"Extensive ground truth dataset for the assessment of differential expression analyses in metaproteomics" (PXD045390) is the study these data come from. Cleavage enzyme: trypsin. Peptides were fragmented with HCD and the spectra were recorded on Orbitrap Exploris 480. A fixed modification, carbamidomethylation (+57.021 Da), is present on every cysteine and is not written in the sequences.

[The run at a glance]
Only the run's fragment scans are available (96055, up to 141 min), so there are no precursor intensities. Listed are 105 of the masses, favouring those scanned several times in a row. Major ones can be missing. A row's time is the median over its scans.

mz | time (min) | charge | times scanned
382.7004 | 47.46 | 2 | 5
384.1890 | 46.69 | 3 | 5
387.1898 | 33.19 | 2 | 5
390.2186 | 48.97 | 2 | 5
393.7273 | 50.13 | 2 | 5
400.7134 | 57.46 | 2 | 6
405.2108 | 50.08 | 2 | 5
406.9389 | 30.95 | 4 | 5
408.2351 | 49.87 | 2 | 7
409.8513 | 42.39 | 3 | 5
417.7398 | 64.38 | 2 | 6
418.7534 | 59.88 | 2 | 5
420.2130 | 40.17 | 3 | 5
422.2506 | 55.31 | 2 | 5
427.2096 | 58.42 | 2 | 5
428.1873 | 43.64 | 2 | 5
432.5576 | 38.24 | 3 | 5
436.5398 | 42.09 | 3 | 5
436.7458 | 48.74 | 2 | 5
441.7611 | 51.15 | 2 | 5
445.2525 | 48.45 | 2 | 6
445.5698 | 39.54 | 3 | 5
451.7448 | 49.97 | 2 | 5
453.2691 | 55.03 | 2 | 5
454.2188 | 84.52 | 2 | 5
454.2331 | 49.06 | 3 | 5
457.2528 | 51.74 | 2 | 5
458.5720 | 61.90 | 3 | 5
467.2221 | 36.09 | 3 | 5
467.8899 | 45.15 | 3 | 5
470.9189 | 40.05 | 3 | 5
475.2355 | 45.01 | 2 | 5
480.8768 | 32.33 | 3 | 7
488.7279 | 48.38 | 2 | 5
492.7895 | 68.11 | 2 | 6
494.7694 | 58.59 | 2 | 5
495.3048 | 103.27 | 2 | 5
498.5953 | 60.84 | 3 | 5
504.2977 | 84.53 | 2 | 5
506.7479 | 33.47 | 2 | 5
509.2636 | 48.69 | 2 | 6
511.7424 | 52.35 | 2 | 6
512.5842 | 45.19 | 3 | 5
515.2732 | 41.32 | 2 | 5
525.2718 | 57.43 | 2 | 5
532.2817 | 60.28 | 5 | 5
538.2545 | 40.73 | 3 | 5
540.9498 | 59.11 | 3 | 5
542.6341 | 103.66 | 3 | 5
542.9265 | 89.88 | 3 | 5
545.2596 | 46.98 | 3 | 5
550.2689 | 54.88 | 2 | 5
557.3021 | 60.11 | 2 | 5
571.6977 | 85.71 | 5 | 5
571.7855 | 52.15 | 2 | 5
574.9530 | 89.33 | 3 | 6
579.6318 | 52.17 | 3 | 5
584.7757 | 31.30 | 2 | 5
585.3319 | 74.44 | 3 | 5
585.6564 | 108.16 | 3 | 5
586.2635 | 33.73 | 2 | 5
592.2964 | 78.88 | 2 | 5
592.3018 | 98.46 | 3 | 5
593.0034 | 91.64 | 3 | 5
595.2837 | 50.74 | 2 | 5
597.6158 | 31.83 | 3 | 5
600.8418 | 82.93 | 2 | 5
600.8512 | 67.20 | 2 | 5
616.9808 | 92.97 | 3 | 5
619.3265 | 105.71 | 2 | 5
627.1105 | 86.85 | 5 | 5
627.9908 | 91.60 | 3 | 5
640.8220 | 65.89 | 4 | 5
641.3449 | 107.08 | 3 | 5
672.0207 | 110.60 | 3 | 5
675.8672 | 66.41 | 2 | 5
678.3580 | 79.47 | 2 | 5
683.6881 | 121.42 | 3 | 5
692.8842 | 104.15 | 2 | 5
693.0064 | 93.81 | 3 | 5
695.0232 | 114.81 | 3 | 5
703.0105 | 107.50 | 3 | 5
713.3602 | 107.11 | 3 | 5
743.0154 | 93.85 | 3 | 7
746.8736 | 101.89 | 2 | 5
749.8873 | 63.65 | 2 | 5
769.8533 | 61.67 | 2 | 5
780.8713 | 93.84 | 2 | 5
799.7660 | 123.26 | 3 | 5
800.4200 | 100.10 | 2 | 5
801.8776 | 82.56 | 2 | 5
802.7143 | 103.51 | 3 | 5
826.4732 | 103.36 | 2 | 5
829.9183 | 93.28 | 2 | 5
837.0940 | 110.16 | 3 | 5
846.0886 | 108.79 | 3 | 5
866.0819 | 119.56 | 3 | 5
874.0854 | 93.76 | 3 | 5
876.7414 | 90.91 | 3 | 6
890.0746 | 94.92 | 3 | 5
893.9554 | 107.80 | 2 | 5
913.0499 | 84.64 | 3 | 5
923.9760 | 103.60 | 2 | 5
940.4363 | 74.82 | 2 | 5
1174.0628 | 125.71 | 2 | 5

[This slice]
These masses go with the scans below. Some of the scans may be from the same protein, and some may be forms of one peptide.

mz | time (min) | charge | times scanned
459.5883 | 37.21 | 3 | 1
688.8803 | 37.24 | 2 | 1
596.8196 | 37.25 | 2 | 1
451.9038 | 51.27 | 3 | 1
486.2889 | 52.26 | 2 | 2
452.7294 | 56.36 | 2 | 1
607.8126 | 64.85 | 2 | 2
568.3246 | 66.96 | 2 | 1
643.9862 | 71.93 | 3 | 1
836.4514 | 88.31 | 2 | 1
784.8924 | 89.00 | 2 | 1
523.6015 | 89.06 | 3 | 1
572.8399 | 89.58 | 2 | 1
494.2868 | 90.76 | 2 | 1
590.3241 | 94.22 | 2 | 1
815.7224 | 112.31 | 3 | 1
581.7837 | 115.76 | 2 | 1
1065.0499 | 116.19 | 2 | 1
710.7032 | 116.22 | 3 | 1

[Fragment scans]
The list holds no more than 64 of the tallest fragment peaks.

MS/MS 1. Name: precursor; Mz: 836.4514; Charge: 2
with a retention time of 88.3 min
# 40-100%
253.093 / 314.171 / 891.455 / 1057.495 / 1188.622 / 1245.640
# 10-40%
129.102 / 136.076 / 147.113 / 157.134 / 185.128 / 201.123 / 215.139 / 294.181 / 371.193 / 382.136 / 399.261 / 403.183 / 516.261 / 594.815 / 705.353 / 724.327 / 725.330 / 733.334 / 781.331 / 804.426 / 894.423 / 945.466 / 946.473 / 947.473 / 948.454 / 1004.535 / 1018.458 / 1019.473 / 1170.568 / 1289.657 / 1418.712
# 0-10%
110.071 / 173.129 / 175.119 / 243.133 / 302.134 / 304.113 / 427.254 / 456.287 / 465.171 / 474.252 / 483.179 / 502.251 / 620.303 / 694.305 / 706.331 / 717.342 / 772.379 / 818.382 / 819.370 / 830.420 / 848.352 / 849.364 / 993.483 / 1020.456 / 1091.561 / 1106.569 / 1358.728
Peak annotations:
y12 1245.640
y11 1188.622
b3 314.171
y8 891.455
b2 185.128
y6 705.353
y7 804.426
int AEIG 371.193
y9 1004.535
a4 399.261
y11²⁺ 594.815
a2 157.134
y13 1358.728
y10 1091.561
b4 427.254
y1 175.119
Potential peptides: {"IAEIGPSLSVSQDVTR": "near certain"}
Source protein: Amidohydrolase-related domain-containing protein (pRL110419, Q1M5W7, Rhizobium johnstonii)

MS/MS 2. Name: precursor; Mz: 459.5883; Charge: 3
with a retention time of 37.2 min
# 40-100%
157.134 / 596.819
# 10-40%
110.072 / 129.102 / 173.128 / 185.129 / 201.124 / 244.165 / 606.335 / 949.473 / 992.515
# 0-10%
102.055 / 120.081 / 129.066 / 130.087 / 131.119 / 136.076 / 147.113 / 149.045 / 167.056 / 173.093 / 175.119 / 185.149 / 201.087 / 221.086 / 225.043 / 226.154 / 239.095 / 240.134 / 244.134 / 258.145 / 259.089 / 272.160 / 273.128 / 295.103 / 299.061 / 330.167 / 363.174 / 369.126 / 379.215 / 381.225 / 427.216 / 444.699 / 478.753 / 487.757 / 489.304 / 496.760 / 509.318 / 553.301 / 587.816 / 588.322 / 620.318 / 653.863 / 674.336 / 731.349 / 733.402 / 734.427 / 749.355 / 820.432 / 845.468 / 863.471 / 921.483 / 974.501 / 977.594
Peak annotations:
a2 157.134
y10²⁺ 596.819
int IS-CO 173.128
y5 606.335
y2 244.165
b2 185.129
y1-H2O 129.102
int IS 201.124
y8 992.515
imm H 110.072
y7 863.471
y8-H2O²⁺ 487.757
y1 147.113
y6 734.427
y8²⁺ 496.760
int EK-H2O 240.134
y9²⁺ 553.301
int SIE 330.167
y2-H2O 226.154
y3 381.225
b3 272.160
imm E 102.055
y8-H2O 974.501
y10-H2O²⁺ iso1 588.322
int EK 258.145
y1-NH3 130.087
y7-H2O 845.468
y10-H2O²⁺ 587.816
Potential peptides: {"AISIEEKPQHPK": "near certain"}
Source protein: Glucose-1-phosphate thymidylyltransferase (RL0795, Q1ML65, Rhizobium johnstonii)

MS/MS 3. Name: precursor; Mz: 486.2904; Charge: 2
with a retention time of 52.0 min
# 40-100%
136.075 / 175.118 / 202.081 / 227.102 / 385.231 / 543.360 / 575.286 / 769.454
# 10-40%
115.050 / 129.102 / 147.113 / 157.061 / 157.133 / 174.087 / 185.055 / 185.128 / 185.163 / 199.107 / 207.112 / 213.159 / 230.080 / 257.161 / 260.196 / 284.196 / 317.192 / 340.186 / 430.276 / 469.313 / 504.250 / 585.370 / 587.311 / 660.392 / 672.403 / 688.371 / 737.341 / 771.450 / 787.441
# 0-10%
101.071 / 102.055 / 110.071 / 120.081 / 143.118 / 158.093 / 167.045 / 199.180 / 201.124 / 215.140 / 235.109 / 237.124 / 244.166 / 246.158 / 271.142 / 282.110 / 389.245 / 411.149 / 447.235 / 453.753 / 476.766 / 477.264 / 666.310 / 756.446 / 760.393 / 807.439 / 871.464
Peak annotations:
y1 175.118
y7 575.286
b2 185.128
y8 688.371
y6 504.250
a2 157.133
b3 284.196
y9 787.441
y1-NH3 158.093
y5 447.235
Potential peptides: {"AIVLAGGAGSR": "likely"}
Source protein: Glucose-1-phosphate thymidylyltransferase (RL0795, Q1ML65, Rhizobium johnstonii), if the peptide is right

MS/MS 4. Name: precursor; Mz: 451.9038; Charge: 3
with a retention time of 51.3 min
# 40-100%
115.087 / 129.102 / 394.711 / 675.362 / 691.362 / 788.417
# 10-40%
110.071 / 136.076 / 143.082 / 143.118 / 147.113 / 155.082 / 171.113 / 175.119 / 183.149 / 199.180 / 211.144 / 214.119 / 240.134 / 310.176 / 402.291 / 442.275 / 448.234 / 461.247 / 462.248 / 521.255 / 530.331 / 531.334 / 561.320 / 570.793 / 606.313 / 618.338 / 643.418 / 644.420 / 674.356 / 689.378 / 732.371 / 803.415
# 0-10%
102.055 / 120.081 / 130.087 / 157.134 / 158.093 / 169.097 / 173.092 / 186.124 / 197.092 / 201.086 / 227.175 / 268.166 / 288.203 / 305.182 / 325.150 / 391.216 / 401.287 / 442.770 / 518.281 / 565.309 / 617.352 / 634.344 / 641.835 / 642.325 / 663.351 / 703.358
Peak annotations:
b8²⁺ 394.711
b7 691.362
b8 788.417
a2 115.087
b2 143.082
y1 175.119
y10²⁺ 606.313
b3 214.119
imm Y 136.076
y9²⁺ 570.793
y1-NH3 158.093
a3 186.124
y8-H2O²⁺ 518.281
y5 663.351
y11²⁺ 641.835
Potential peptides: {"AAASAYRPDLYR": "very likely"}
Source protein: Anionic substrate binding component of ABC transporter (RL1993, Q1MHS5, Rhizobium johnstonii)
Another precursor seems to contribute: LPGISESAK [z=2] - y1 147.113, b2 211.144, b3 268.166, y3 305.182, y5 521.255, y6 634.344

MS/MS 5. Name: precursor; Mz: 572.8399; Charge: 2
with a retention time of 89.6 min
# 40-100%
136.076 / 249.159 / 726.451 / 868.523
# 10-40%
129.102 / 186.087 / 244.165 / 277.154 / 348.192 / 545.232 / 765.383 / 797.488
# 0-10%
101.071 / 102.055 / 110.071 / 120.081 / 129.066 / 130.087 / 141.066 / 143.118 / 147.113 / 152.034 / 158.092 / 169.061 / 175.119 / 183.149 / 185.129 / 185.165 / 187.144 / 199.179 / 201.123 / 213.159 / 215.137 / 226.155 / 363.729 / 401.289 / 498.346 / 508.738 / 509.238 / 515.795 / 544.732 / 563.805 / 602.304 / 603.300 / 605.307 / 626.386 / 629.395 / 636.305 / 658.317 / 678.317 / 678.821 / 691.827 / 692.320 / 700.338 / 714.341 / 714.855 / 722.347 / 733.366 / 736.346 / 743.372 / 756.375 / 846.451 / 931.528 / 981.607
Peak annotations:
y8 868.523
a2 249.159
imm Y 136.076
y6 726.451
b2 277.154
b3 348.192
y7 797.488
y1 175.119
y6²⁺ 363.729
imm E 102.055
int IA 185.129
y9 981.607
y3 401.289
y5 629.395
y1-NH3 158.092
Potential peptides: {"YIAAPVEIIR": "near certain"}
Source protein: Anionic substrate binding component of ABC transporter (RL1993, Q1MHS5, Rhizobium johnstonii)

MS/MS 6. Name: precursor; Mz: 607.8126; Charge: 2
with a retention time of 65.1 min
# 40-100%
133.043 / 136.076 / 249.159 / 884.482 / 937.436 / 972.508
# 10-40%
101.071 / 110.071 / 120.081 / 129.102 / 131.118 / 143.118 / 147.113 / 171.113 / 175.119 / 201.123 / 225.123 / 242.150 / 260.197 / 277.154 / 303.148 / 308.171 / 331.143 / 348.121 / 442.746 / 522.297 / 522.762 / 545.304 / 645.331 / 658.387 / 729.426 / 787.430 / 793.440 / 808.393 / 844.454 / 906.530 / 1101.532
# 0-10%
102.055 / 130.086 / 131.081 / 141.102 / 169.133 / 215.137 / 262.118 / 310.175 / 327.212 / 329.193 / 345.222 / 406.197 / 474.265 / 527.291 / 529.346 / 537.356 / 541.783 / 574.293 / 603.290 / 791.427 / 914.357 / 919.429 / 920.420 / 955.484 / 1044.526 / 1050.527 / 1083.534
Peak annotations:
y8 884.482
imm C(cam) 133.043
b3 331.143
y6 658.387
y1 175.119
y10 1101.532
y8²⁺ 442.746
y9²⁺ 522.762
a2 143.118
b2 171.113
a3 303.148
y7 787.430
y5 529.346
imm E 102.055
Potential peptides: {"IGCPEEAALVR": "near certain"}
Source protein: Glucose-1-phosphate thymidylyltransferase (RL0795, Q1ML65, Rhizobium johnstonii)

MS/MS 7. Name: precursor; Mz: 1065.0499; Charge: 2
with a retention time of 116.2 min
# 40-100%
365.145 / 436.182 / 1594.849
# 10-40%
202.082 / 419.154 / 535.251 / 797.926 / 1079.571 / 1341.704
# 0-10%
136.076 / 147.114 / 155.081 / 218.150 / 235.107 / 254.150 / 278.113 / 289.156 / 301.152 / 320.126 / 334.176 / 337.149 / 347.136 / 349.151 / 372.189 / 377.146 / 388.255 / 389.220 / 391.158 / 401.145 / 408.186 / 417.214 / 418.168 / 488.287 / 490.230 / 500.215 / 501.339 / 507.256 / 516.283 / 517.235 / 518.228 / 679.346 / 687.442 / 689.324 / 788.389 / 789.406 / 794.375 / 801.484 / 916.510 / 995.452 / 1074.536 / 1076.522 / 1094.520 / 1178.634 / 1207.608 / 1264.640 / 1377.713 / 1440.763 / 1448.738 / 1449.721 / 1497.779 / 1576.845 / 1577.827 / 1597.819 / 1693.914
Peak annotations:
y15 1594.849
b4 436.182
b3 365.145
b5 535.251
b2 202.082
y12 1341.704
y10 1079.571
y15²⁺ 797.926
b4-NH3 419.154
a5 507.256
int YA 235.107
b5-NH3 518.228
y11 1178.634
y8 801.484
int VPG 254.150
imm Y 136.076
b4-H2O 418.168
int PGVY 417.214
b5-H2O 517.235
y9 916.510
int PGVYV 516.283
y2 218.150
a4 408.186
y4 388.255
int YAV 334.176
int PG 155.081
b8 788.389
y15-NH3 1577.827
int NYA 349.151
y5 501.339
y16 1693.914
int NY 278.113
a3 337.149
int NSV 301.152
y1 147.114
y15-H2O 1576.845
b3-H2O 347.136
int PGVYVY 679.346
y13 1440.763
y7 687.442
b7 689.324
y15-NH3²⁺ 789.406
Potential peptides: {"SNYAVPGVYVYDNSVLGIAK": "near certain"}
Source protein: Glucose-1-phosphate thymidylyltransferase (RL0795, Q1ML65, Rhizobium johnstonii)

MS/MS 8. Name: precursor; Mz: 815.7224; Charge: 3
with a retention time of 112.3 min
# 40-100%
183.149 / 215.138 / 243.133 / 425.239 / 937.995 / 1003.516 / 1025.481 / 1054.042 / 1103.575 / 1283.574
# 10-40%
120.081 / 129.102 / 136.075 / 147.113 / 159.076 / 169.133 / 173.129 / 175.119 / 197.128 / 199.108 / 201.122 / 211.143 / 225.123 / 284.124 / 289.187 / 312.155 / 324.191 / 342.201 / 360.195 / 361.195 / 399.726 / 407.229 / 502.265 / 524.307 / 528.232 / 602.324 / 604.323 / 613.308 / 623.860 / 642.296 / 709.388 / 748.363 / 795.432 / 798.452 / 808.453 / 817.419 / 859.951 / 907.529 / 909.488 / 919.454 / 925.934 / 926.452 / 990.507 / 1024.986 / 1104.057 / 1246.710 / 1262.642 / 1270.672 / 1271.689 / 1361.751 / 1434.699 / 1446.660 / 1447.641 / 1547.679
Peak annotations:
y17²⁺ iso1 1025.481
y10 1283.574
b3 284.124
y17²⁺ 1024.986
imm Y 136.075
y12 1547.679
y1 175.119
a2 159.076
y10²⁺ 642.296
y11 1446.660
y15²⁺ 925.934
imm F 120.081
Potential peptides: {"GEPLPTFGVTYPFSSHNYEFR": "very likely"}
Source protein: Anionic substrate binding component of ABC transporter (RL1993, Q1MHS5, Rhizobium johnstonii)

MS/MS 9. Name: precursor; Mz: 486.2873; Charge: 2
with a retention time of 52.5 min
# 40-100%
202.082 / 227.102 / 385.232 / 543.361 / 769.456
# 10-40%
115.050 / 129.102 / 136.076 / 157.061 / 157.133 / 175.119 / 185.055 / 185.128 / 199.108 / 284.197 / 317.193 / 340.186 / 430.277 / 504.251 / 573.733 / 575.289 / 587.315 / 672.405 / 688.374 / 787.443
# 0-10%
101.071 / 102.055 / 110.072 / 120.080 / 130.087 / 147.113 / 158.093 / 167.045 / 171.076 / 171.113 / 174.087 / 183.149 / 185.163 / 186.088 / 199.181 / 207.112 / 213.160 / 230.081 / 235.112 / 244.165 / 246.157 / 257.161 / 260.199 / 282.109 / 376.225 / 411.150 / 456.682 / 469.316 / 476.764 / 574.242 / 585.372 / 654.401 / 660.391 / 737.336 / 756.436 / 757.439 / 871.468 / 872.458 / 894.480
Peak annotations:
y7 575.289
y1 175.119
b2 185.128
y8 688.374
y6 504.251
a2 157.133
b3 284.197
y9 787.443
y1-NH3 158.093
Potential peptides: {"AIVLAGGAGSR": "likely"}
Source protein: Glucose-1-phosphate thymidylyltransferase (RL0795, Q1ML65, Rhizobium johnstonii), if the peptide is right

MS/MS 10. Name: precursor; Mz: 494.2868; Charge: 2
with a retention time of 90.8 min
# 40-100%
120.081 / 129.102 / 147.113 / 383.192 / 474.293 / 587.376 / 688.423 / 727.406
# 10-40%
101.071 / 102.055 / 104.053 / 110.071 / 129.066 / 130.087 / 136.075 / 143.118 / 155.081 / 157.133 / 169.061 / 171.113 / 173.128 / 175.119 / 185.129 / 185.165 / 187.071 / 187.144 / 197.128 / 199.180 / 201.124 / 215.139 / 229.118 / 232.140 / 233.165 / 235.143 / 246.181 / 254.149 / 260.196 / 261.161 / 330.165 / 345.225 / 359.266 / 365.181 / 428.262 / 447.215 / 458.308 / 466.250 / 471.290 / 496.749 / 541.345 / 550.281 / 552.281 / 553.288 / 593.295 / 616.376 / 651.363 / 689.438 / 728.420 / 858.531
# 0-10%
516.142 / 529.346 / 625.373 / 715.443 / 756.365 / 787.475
Peak annotations:
y5 587.376
y6 688.423
y1 147.113
y4 474.293
y1-H2O 129.102
b4-H2O 383.192
a1 102.055
y1-NH3 130.087
y3 359.266
y2 246.181
b2 187.071
b2-H2O 169.061
int TLD 330.165
y8 858.531
Potential peptides: {"EGLTLDLVK": "near certain"}
Source protein: Anionic substrate binding component of ABC transporter (RL1993, Q1MHS5, Rhizobium johnstonii)

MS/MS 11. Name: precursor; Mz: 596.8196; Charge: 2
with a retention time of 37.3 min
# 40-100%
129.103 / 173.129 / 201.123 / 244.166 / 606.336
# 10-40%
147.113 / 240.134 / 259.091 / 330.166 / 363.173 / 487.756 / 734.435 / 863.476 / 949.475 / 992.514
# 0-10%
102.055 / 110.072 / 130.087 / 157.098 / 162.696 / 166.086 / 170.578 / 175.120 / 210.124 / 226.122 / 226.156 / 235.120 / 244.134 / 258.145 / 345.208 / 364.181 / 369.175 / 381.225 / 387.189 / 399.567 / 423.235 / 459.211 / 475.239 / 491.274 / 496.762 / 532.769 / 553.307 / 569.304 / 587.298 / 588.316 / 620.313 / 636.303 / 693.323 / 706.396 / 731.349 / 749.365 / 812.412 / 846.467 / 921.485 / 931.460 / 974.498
Against scan 2, the neutral mass is about 184.12 Da lighter. The peaks in common include that scan's y2, y3, y5, y6, y7, y8, y8²⁺ and y9²⁺.
Peak annotations:
a2 173.129
y2 244.166
y5 606.336
y1-H2O 129.103
b2 201.123
b8 949.475
y8 992.514
y6 734.435
y7 863.476
b3 330.166
y8-H2O²⁺ 487.756
int EE 259.091
int EK-H2O 240.134
y1 147.113
y8²⁺ 496.762
y2-H2O 226.156
imm H 110.072
y3 381.225
b4 459.211
y8-H2O 974.498
a8 921.485
int EEK-H2O 369.175
b8-H2O 931.460
b5 587.298
y4-H2O 491.274
y7-H2O²⁺ 423.235
int EEK 387.189
y1-NH3 130.087
b8²⁺ 475.239
int EK 258.145
y9²⁺ 553.307
b7 812.412
int HP 235.120
imm E 102.055
Potential peptides: {"SIEEKPQHPK": "near certain"}
Source protein: Glucose-1-phosphate thymidylyltransferase (RL0795, Q1ML65, Rhizobium johnstonii)

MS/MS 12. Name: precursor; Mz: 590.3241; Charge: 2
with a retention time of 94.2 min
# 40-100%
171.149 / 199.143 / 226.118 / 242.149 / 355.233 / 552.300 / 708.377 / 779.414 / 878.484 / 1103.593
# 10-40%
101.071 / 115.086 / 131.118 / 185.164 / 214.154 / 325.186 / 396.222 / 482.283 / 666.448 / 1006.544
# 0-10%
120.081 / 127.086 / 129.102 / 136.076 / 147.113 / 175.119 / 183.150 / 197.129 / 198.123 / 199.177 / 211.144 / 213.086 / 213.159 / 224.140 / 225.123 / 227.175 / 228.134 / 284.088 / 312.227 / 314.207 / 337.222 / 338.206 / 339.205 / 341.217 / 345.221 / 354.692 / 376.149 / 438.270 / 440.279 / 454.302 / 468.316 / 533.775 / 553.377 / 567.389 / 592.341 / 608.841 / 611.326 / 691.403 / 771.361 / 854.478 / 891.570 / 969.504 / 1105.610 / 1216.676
Peak annotations:
y6 592.341
y9 969.504
imm F 120.081
y10²⁺ 533.775
y8 854.478
a2 183.150
y7 691.403
y1 147.113
b2 211.144
imm Y 136.076
y1-H2O 129.102
Potential peptides: {"LPDYVAGFAVK": "very likely"}
Source protein: Anionic substrate binding component of ABC transporter (RL1993, Q1MHS5, Rhizobium johnstonii)
Another precursor seems to contribute: VVIQLLPQVAPEHVAR [z=3] - y1 175.119, b2 199.143, b3 312.227, y3 345.221, y4 482.283, y5 611.326, y6 708.377, y7 779.414, y8 878.484, b8 891.570, y9 1006.544, y10 1103.593, y11 1216.676

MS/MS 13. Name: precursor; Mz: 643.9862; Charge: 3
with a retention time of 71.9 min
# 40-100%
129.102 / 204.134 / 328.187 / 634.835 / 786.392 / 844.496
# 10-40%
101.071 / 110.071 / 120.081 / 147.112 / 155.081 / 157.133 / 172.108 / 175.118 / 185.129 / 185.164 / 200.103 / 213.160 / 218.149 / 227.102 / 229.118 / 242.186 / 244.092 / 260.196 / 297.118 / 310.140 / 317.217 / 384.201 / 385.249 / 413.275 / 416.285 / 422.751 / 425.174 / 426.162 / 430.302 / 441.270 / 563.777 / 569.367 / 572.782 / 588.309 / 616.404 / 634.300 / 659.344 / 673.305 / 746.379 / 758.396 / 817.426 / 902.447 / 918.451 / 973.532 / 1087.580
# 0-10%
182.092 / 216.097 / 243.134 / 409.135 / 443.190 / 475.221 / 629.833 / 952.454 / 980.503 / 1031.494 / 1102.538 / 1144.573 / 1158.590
Peak annotations:
b7 786.392
y7 746.379
y9 918.451
a7 758.396
y5 588.309
y11²⁺ 572.782
y1 175.118
b6 673.305
y8 817.426
y6 659.344
y11-H2O²⁺ 563.777
y11 1144.573
y4 475.221
Potential peptides: {"MRNDVGLPETASALDNAR": "near certain"}
Source protein: Anionic substrate binding component of ABC transporter (RL1993, Q1MHS5, Rhizobium johnstonii)
Another precursor seems to contribute: QANEPMSVLVAK [z=2] - y1 147.112, b2 200.103, y2 218.149, y3 317.217, y4 430.302, b4 443.190, y6 616.404, y8 844.496, y9 973.532, y10 1087.580

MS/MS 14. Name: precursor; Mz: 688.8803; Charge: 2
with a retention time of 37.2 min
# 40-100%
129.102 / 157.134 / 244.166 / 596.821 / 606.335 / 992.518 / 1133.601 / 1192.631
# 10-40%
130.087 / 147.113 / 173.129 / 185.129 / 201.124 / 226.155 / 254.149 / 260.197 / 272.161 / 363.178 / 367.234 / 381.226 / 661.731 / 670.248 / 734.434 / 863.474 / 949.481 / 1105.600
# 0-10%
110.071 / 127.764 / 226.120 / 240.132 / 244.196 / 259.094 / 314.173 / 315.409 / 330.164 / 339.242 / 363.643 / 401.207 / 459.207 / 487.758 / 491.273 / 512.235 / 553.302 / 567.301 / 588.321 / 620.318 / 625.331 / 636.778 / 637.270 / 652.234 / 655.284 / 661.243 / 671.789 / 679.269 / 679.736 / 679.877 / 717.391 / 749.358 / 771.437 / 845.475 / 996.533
Same neutral mass as scan 2, at another charge and at about the same time. Recurring here: scan 2's y2, y3, y5, y6, y7, y8, y9²⁺ and y10²⁺.
Peak annotations:
y2 244.166
a2 157.134
y5 606.335
y8 992.518
b10 1133.601
y10²⁺ 596.821
y1-H2O 129.102
y10 1192.631
b2 185.129
y1 147.113
y6 734.434
b3 272.161
y7 863.474
y9 1105.600
b3-H2O 254.149
int IS-CO 173.129
b4-H2O 367.234
y3 381.226
int IS 201.124
y1-NH3 130.087
y2-H2O 226.155
int PQH 363.178
y9²⁺ 553.302
imm H 110.071
y8-H2O²⁺ 487.758
int SIE 330.164
b10²⁺ 567.301
y4-H2O 491.273
b9 996.533
int PQ 226.120
prec-H2O²⁺ 679.877
int SIEE 459.207
int EE 259.094
Potential peptides: {"AISIEEKPQHPK": "near certain"}
Source protein: Glucose-1-phosphate thymidylyltransferase (RL0795, Q1ML65, Rhizobium johnstonii)

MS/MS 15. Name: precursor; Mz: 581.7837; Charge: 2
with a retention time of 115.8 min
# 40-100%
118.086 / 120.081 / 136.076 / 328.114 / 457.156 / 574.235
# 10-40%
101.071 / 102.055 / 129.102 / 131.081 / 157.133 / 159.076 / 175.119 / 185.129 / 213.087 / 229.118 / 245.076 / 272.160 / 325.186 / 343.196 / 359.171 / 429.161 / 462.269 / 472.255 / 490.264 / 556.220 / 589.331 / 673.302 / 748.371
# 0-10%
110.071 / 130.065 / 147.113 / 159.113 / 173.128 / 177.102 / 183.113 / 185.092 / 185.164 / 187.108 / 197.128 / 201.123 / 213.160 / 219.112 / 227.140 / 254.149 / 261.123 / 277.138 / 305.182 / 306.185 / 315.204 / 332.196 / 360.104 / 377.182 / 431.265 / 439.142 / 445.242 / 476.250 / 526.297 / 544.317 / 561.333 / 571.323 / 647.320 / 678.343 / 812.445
Peak annotations:
y5 574.235
int PDDE 457.156
int PDD 328.114
y1 118.086
imm F 120.081
b3 272.160
b4 343.196
b5 490.264
imm E 102.055
y6 673.302
y5-H2O 556.220
y2-H2O 229.118
b4-H2O 325.186
int PD 213.087
b2 159.076
int AL-CO 157.133
int DE 245.076
b6 589.331
b5-H2O 472.255
int AL 185.129
a2 131.081
a5 462.269
a4 315.204
b3-H2O 254.149
int PD-CO 185.092
int LAF 332.196
int VP 197.128
b6-H2O 571.323
int DDE 360.104
int LAFV 431.265
int AF 219.112
Potential peptides: {"SALAFVPDDEV": "near certain"}
Source protein: Anionic substrate binding component of ABC transporter (RL1993, Q1MHS5, Rhizobium johnstonii)

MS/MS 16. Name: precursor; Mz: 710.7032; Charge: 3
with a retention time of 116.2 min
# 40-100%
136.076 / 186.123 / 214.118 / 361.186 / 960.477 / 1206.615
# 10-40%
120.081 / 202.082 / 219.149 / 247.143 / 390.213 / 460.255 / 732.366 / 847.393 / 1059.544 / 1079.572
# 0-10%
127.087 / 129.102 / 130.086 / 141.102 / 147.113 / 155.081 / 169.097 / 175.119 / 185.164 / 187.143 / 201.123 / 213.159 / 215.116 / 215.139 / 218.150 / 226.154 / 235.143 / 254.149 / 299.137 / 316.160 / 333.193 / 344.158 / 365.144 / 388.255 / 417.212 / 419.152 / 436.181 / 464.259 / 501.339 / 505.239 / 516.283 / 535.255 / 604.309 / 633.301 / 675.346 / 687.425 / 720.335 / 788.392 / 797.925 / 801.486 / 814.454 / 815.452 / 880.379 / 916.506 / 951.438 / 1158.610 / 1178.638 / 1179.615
Peak annotations:
imm Y 136.076
y10 1079.572
b2 202.082
y1 147.113
y9 916.506
b4 436.181
int VPG 254.149
y2 218.150
b3 365.144
b8 788.392
b5 535.255
y1-H2O 129.102
y4 388.255
y8 801.486
y11 1178.638
int PGVY 417.212
y5 501.339
y1-NH3 130.086
int PGVYV 516.283
y15²⁺ 797.925
y2-NH3 201.123
b4-NH3 419.152
Potential peptides: {"SNYAVPGVYVYDNSVLGIAK isolated at M+1": "near certain"}
Source protein: Glucose-1-phosphate thymidylyltransferase (RL0795, Q1ML65, Rhizobium johnstonii)

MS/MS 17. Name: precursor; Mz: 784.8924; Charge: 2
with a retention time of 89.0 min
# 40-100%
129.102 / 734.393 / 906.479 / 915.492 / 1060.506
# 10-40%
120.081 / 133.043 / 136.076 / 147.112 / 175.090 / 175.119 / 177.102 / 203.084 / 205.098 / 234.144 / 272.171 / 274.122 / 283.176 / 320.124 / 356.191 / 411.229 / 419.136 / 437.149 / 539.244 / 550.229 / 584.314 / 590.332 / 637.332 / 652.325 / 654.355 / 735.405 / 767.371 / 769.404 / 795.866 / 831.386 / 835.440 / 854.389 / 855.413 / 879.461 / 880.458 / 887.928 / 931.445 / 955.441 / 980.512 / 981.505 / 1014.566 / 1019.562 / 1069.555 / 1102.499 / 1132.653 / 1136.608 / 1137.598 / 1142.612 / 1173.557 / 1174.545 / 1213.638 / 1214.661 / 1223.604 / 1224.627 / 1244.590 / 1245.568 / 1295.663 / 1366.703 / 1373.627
Peak annotations:
y8 906.479
y6 734.393
y9 1019.562
y7 835.440
b3 437.149
imm C(cam) 133.043
y1 175.119
imm F 120.081
b3-H2O 419.136
y10 1132.653
b4 550.229
y2 272.171
Potential peptides: {"EFCLIATPHDLPR": "very likely"}
Source protein: Glucose-1-phosphate thymidylyltransferase (RL0795, Q1ML65, Rhizobium johnstonii)
Another precursor seems to contribute: LGGQAQVPEVTGVWK [z=2] - y1 147.112, b4 356.191, y5 590.332, b7 654.355, y8 915.492, y9 1014.566, y10 1142.612

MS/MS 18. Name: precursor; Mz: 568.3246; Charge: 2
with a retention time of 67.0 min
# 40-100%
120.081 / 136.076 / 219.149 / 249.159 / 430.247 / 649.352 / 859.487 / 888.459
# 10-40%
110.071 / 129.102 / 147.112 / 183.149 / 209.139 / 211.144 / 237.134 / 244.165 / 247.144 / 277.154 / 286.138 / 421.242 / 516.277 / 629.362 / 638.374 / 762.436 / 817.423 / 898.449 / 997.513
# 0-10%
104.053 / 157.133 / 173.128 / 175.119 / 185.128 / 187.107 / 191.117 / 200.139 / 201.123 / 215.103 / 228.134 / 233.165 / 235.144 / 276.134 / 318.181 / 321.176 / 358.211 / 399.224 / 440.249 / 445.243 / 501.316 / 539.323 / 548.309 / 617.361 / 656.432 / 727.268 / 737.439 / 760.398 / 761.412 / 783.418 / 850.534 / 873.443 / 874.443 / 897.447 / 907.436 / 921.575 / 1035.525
Peak annotations:
y8 859.487
a2 249.159
y8²⁺ 430.247
imm Y 136.076
y6 649.352
y1-H2O 129.102
y7 762.436
b2 277.154
y8-H2O²⁺ 421.242
y1 147.112
y3 321.176
int PLTQ 440.249
Potential peptides: {"LYPLTQVSSK": "near certain"}
Source protein: Glucose-1-phosphate thymidylyltransferase (RL0795, Q1ML65, Rhizobium johnstonii)
Another precursor seems to contribute: DVALVHAAIAR [z=2] - y1 175.119, b2 215.103, b3 286.138, b4 399.224, y5 501.316, y6 638.374, y7 737.439

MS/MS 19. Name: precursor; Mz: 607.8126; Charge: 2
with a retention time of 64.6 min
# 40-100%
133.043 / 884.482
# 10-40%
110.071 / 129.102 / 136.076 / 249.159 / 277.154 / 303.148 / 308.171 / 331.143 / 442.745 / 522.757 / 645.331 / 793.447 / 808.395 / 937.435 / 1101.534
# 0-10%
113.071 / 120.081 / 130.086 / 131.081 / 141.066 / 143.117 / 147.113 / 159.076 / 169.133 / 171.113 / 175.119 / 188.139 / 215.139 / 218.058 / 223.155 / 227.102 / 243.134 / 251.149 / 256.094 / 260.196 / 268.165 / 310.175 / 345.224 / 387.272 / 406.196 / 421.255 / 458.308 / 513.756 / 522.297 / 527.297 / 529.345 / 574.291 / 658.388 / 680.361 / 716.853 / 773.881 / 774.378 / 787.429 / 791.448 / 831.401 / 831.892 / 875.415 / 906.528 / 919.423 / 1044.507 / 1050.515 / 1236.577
Same precursor as scan 6 and at about the same time. Recurring here: scan 6's y1, y5, y6, y7, y8, y8²⁺, y9²⁺ and y10.
Peak annotations:
y8 884.482
imm C(cam) 133.043
b3 331.143
y8²⁺ 442.745
y10 1101.534
y9²⁺ 522.757
a3 303.148
y6 658.388
y7 787.429
y5 529.345
y1 175.119
b2 171.113
y4 458.308
y9-H2O²⁺ 513.756
y9 1044.507
a2 143.117
y3 387.272
Potential peptides: {"IGCPEEAALVR": "near certain"}
Source protein: Glucose-1-phosphate thymidylyltransferase (RL0795, Q1ML65, Rhizobium johnstonii)
Another precursor seems to contribute: VAHIIADAIYK [z=2] - y1 147.113, b3 308.171, y2 310.175, b4 421.255, y6 680.361, y7 793.447, y8 906.528

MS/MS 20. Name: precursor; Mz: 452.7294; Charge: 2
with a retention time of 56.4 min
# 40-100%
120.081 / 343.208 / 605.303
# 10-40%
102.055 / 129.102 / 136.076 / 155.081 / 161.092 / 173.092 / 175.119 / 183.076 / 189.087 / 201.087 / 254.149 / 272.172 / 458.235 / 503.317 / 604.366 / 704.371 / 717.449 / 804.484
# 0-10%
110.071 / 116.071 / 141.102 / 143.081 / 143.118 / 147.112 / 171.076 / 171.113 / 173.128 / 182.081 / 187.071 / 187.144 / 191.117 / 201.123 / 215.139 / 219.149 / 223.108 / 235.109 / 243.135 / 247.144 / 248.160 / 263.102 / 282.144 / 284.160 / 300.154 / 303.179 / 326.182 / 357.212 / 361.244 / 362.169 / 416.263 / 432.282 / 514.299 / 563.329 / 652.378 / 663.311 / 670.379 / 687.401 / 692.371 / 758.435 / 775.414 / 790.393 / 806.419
Peak annotations:
y3 343.208
imm F 120.081
y5 605.303
y4 458.235
b2 201.087
y6 704.371
a2 173.092
y1 175.119
a1 102.055
b2-H2O 183.076
int FD 263.102
int VF-CO 219.149
b3-H2O 282.144
y7 775.414
int AV-CO 143.118
b3 300.154
int VFD 362.169
y3-NH3 326.182
int VF 247.144
int AV 171.113
int FD-CO 235.109
Potential peptides: {"EAVFDPAR": "near certain"}
Source protein: Uncharacterized protein (GR204_29865, A0A6P0BH76, Rhizobium leguminosarum)
Another precursor seems to contribute: TSLTAAITK [z=2] - y1 147.112, b2 189.087, y2 248.160, y3 361.244, y4 432.282, y5 503.317, y6 604.366, y7 717.449, y8 804.484

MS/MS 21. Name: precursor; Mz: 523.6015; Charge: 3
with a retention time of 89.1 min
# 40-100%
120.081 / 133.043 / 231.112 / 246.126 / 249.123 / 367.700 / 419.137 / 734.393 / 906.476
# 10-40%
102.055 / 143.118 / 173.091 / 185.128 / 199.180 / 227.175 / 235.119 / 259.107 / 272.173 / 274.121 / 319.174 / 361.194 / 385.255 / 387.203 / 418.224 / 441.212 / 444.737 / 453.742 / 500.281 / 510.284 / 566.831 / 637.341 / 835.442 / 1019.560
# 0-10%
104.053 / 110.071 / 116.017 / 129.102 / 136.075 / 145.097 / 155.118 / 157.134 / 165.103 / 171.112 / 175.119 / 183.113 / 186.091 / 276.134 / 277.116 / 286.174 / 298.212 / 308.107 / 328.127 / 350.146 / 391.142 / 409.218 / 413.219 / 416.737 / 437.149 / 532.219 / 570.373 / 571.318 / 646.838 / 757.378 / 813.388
Same neutral mass as scan 17, at another charge and at about the same time. Shared peaks include scan 17's b3, y1, y2, y6, y7, y8 and y9.
Peak annotations:
y6 734.393
imm C(cam) 133.043
b3-H2O 419.137
a2 249.123
y6²⁺ 367.700
y8 906.476
int CL-CO 246.126
imm F 120.081
int CL 274.121
int LI-CO 199.180
y5²⁺ 319.174
y7 835.442
y4 500.281
y9²⁺ 510.284
y5 637.341
b2-H2O 259.107
y3 385.255
y9 1019.560
y8-H2O²⁺ 444.737
y8²⁺ 453.742
int IA 185.128
int LI 227.175
y7²⁺ 418.224
int CLI 387.203
a1 102.055
int AT 173.091
y10²⁺ 566.831
int PH 235.119
y2 272.173
y7-H2O²⁺ 409.218
b2 277.116
b3 437.149
b4-H2O 532.219
int IA-CO 157.134
int LIA 298.212
int AT-CO 145.097
y1 175.119
imm H 110.071
int IAT 286.174
int FC 308.107
int PHD 350.146
y11²⁺ 646.838
Potential peptides: {"EFCLIATPHDLPR": "near certain"}
Source protein: Glucose-1-phosphate thymidylyltransferase (RL0795, Q1ML65, Rhizobium johnstonii)

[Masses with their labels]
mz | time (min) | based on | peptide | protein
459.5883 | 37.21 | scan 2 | AISIEEKPQHPK | Glucose-1-phosphate thymidylyltransferase (Q1ML65)
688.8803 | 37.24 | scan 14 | AISIEEKPQHPK | Glucose-1-phosphate thymidylyltransferase (Q1ML65)
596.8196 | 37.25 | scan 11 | SIEEKPQHPK | Glucose-1-phosphate thymidylyltransferase (Q1ML65)
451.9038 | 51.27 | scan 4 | AAASAYRPDLYR | Anionic substrate binding component of ABC transporter (Q1MHS5)
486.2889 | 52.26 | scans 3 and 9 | AIVLAGGAGSR (uncertain) | Glucose-1-phosphate thymidylyltransferase (Q1ML65), if the peptide is right
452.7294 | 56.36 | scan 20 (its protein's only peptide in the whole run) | EAVFDPAR | Uncharacterized protein (A0A6P0BH76) (rests on one peptide)
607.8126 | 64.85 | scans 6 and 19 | IGCPEEAALVR | Glucose-1-phosphate thymidylyltransferase (Q1ML65)
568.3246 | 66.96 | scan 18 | LYPLTQVSSK | Glucose-1-phosphate thymidylyltransferase (Q1ML65)
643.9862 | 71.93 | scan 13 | MRNDVGLPETASALDNAR | Anionic substrate binding component of ABC transporter (Q1MHS5)
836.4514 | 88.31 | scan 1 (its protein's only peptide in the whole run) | IAEIGPSLSVSQDVTR | Amidohydrolase-related domain-containing protein (Q1M5W7) (rests on one peptide)
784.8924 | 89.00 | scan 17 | EFCLIATPHDLPR | Glucose-1-phosphate thymidylyltransferase (Q1ML65)
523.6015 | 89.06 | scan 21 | EFCLIATPHDLPR | Glucose-1-phosphate thymidylyltransferase (Q1ML65)
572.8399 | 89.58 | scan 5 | YIAAPVEIIR | Anionic substrate binding component of ABC transporter (Q1MHS5)
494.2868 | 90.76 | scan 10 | EGLTLDLVK | Anionic substrate binding component of ABC transporter (Q1MHS5)
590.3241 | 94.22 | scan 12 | LPDYVAGFAVK | Anionic substrate binding component of ABC transporter (Q1MHS5)
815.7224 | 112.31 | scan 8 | GEPLPTFGVTYPFSSHNYEFR | Anionic substrate binding component of ABC transporter (Q1MHS5)
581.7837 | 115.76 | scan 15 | SALAFVPDDEV | Anionic substrate binding component of ABC transporter (Q1MHS5)
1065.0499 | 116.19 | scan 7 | SNYAVPGVYVYDNSVLGIAK | Glucose-1-phosphate thymidylyltransferase (Q1ML65)
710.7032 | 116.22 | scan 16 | SNYAVPGVYVYDNSVLGIAK isolated at M+1 | Glucose-1-phosphate thymidylyltransferase (Q1ML65)

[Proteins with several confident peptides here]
- Scans 2, 6, 7, 11, 14, 16, 17, 18, 19 and 21: 6 peptides of Glucose-1-phosphate thymidylyltransferase (RL0795, Q1ML65, Rhizobium johnstonii). These scans cover residues 14-23, 48-60, 152-183 and 246-256 of its 297 residues. Scans 3 and 9 may belong here too.
- Scans 4, 5, 8, 10, 12, 13 and 15: 7 peptides of Anionic substrate binding component of ABC transporter (RL1993, Q1MHS5, Rhizobium johnstonii). These scans cover residues 53-61, 124-141, 154-174, 290-299, 358-369 and 405-426 of its 426 residues.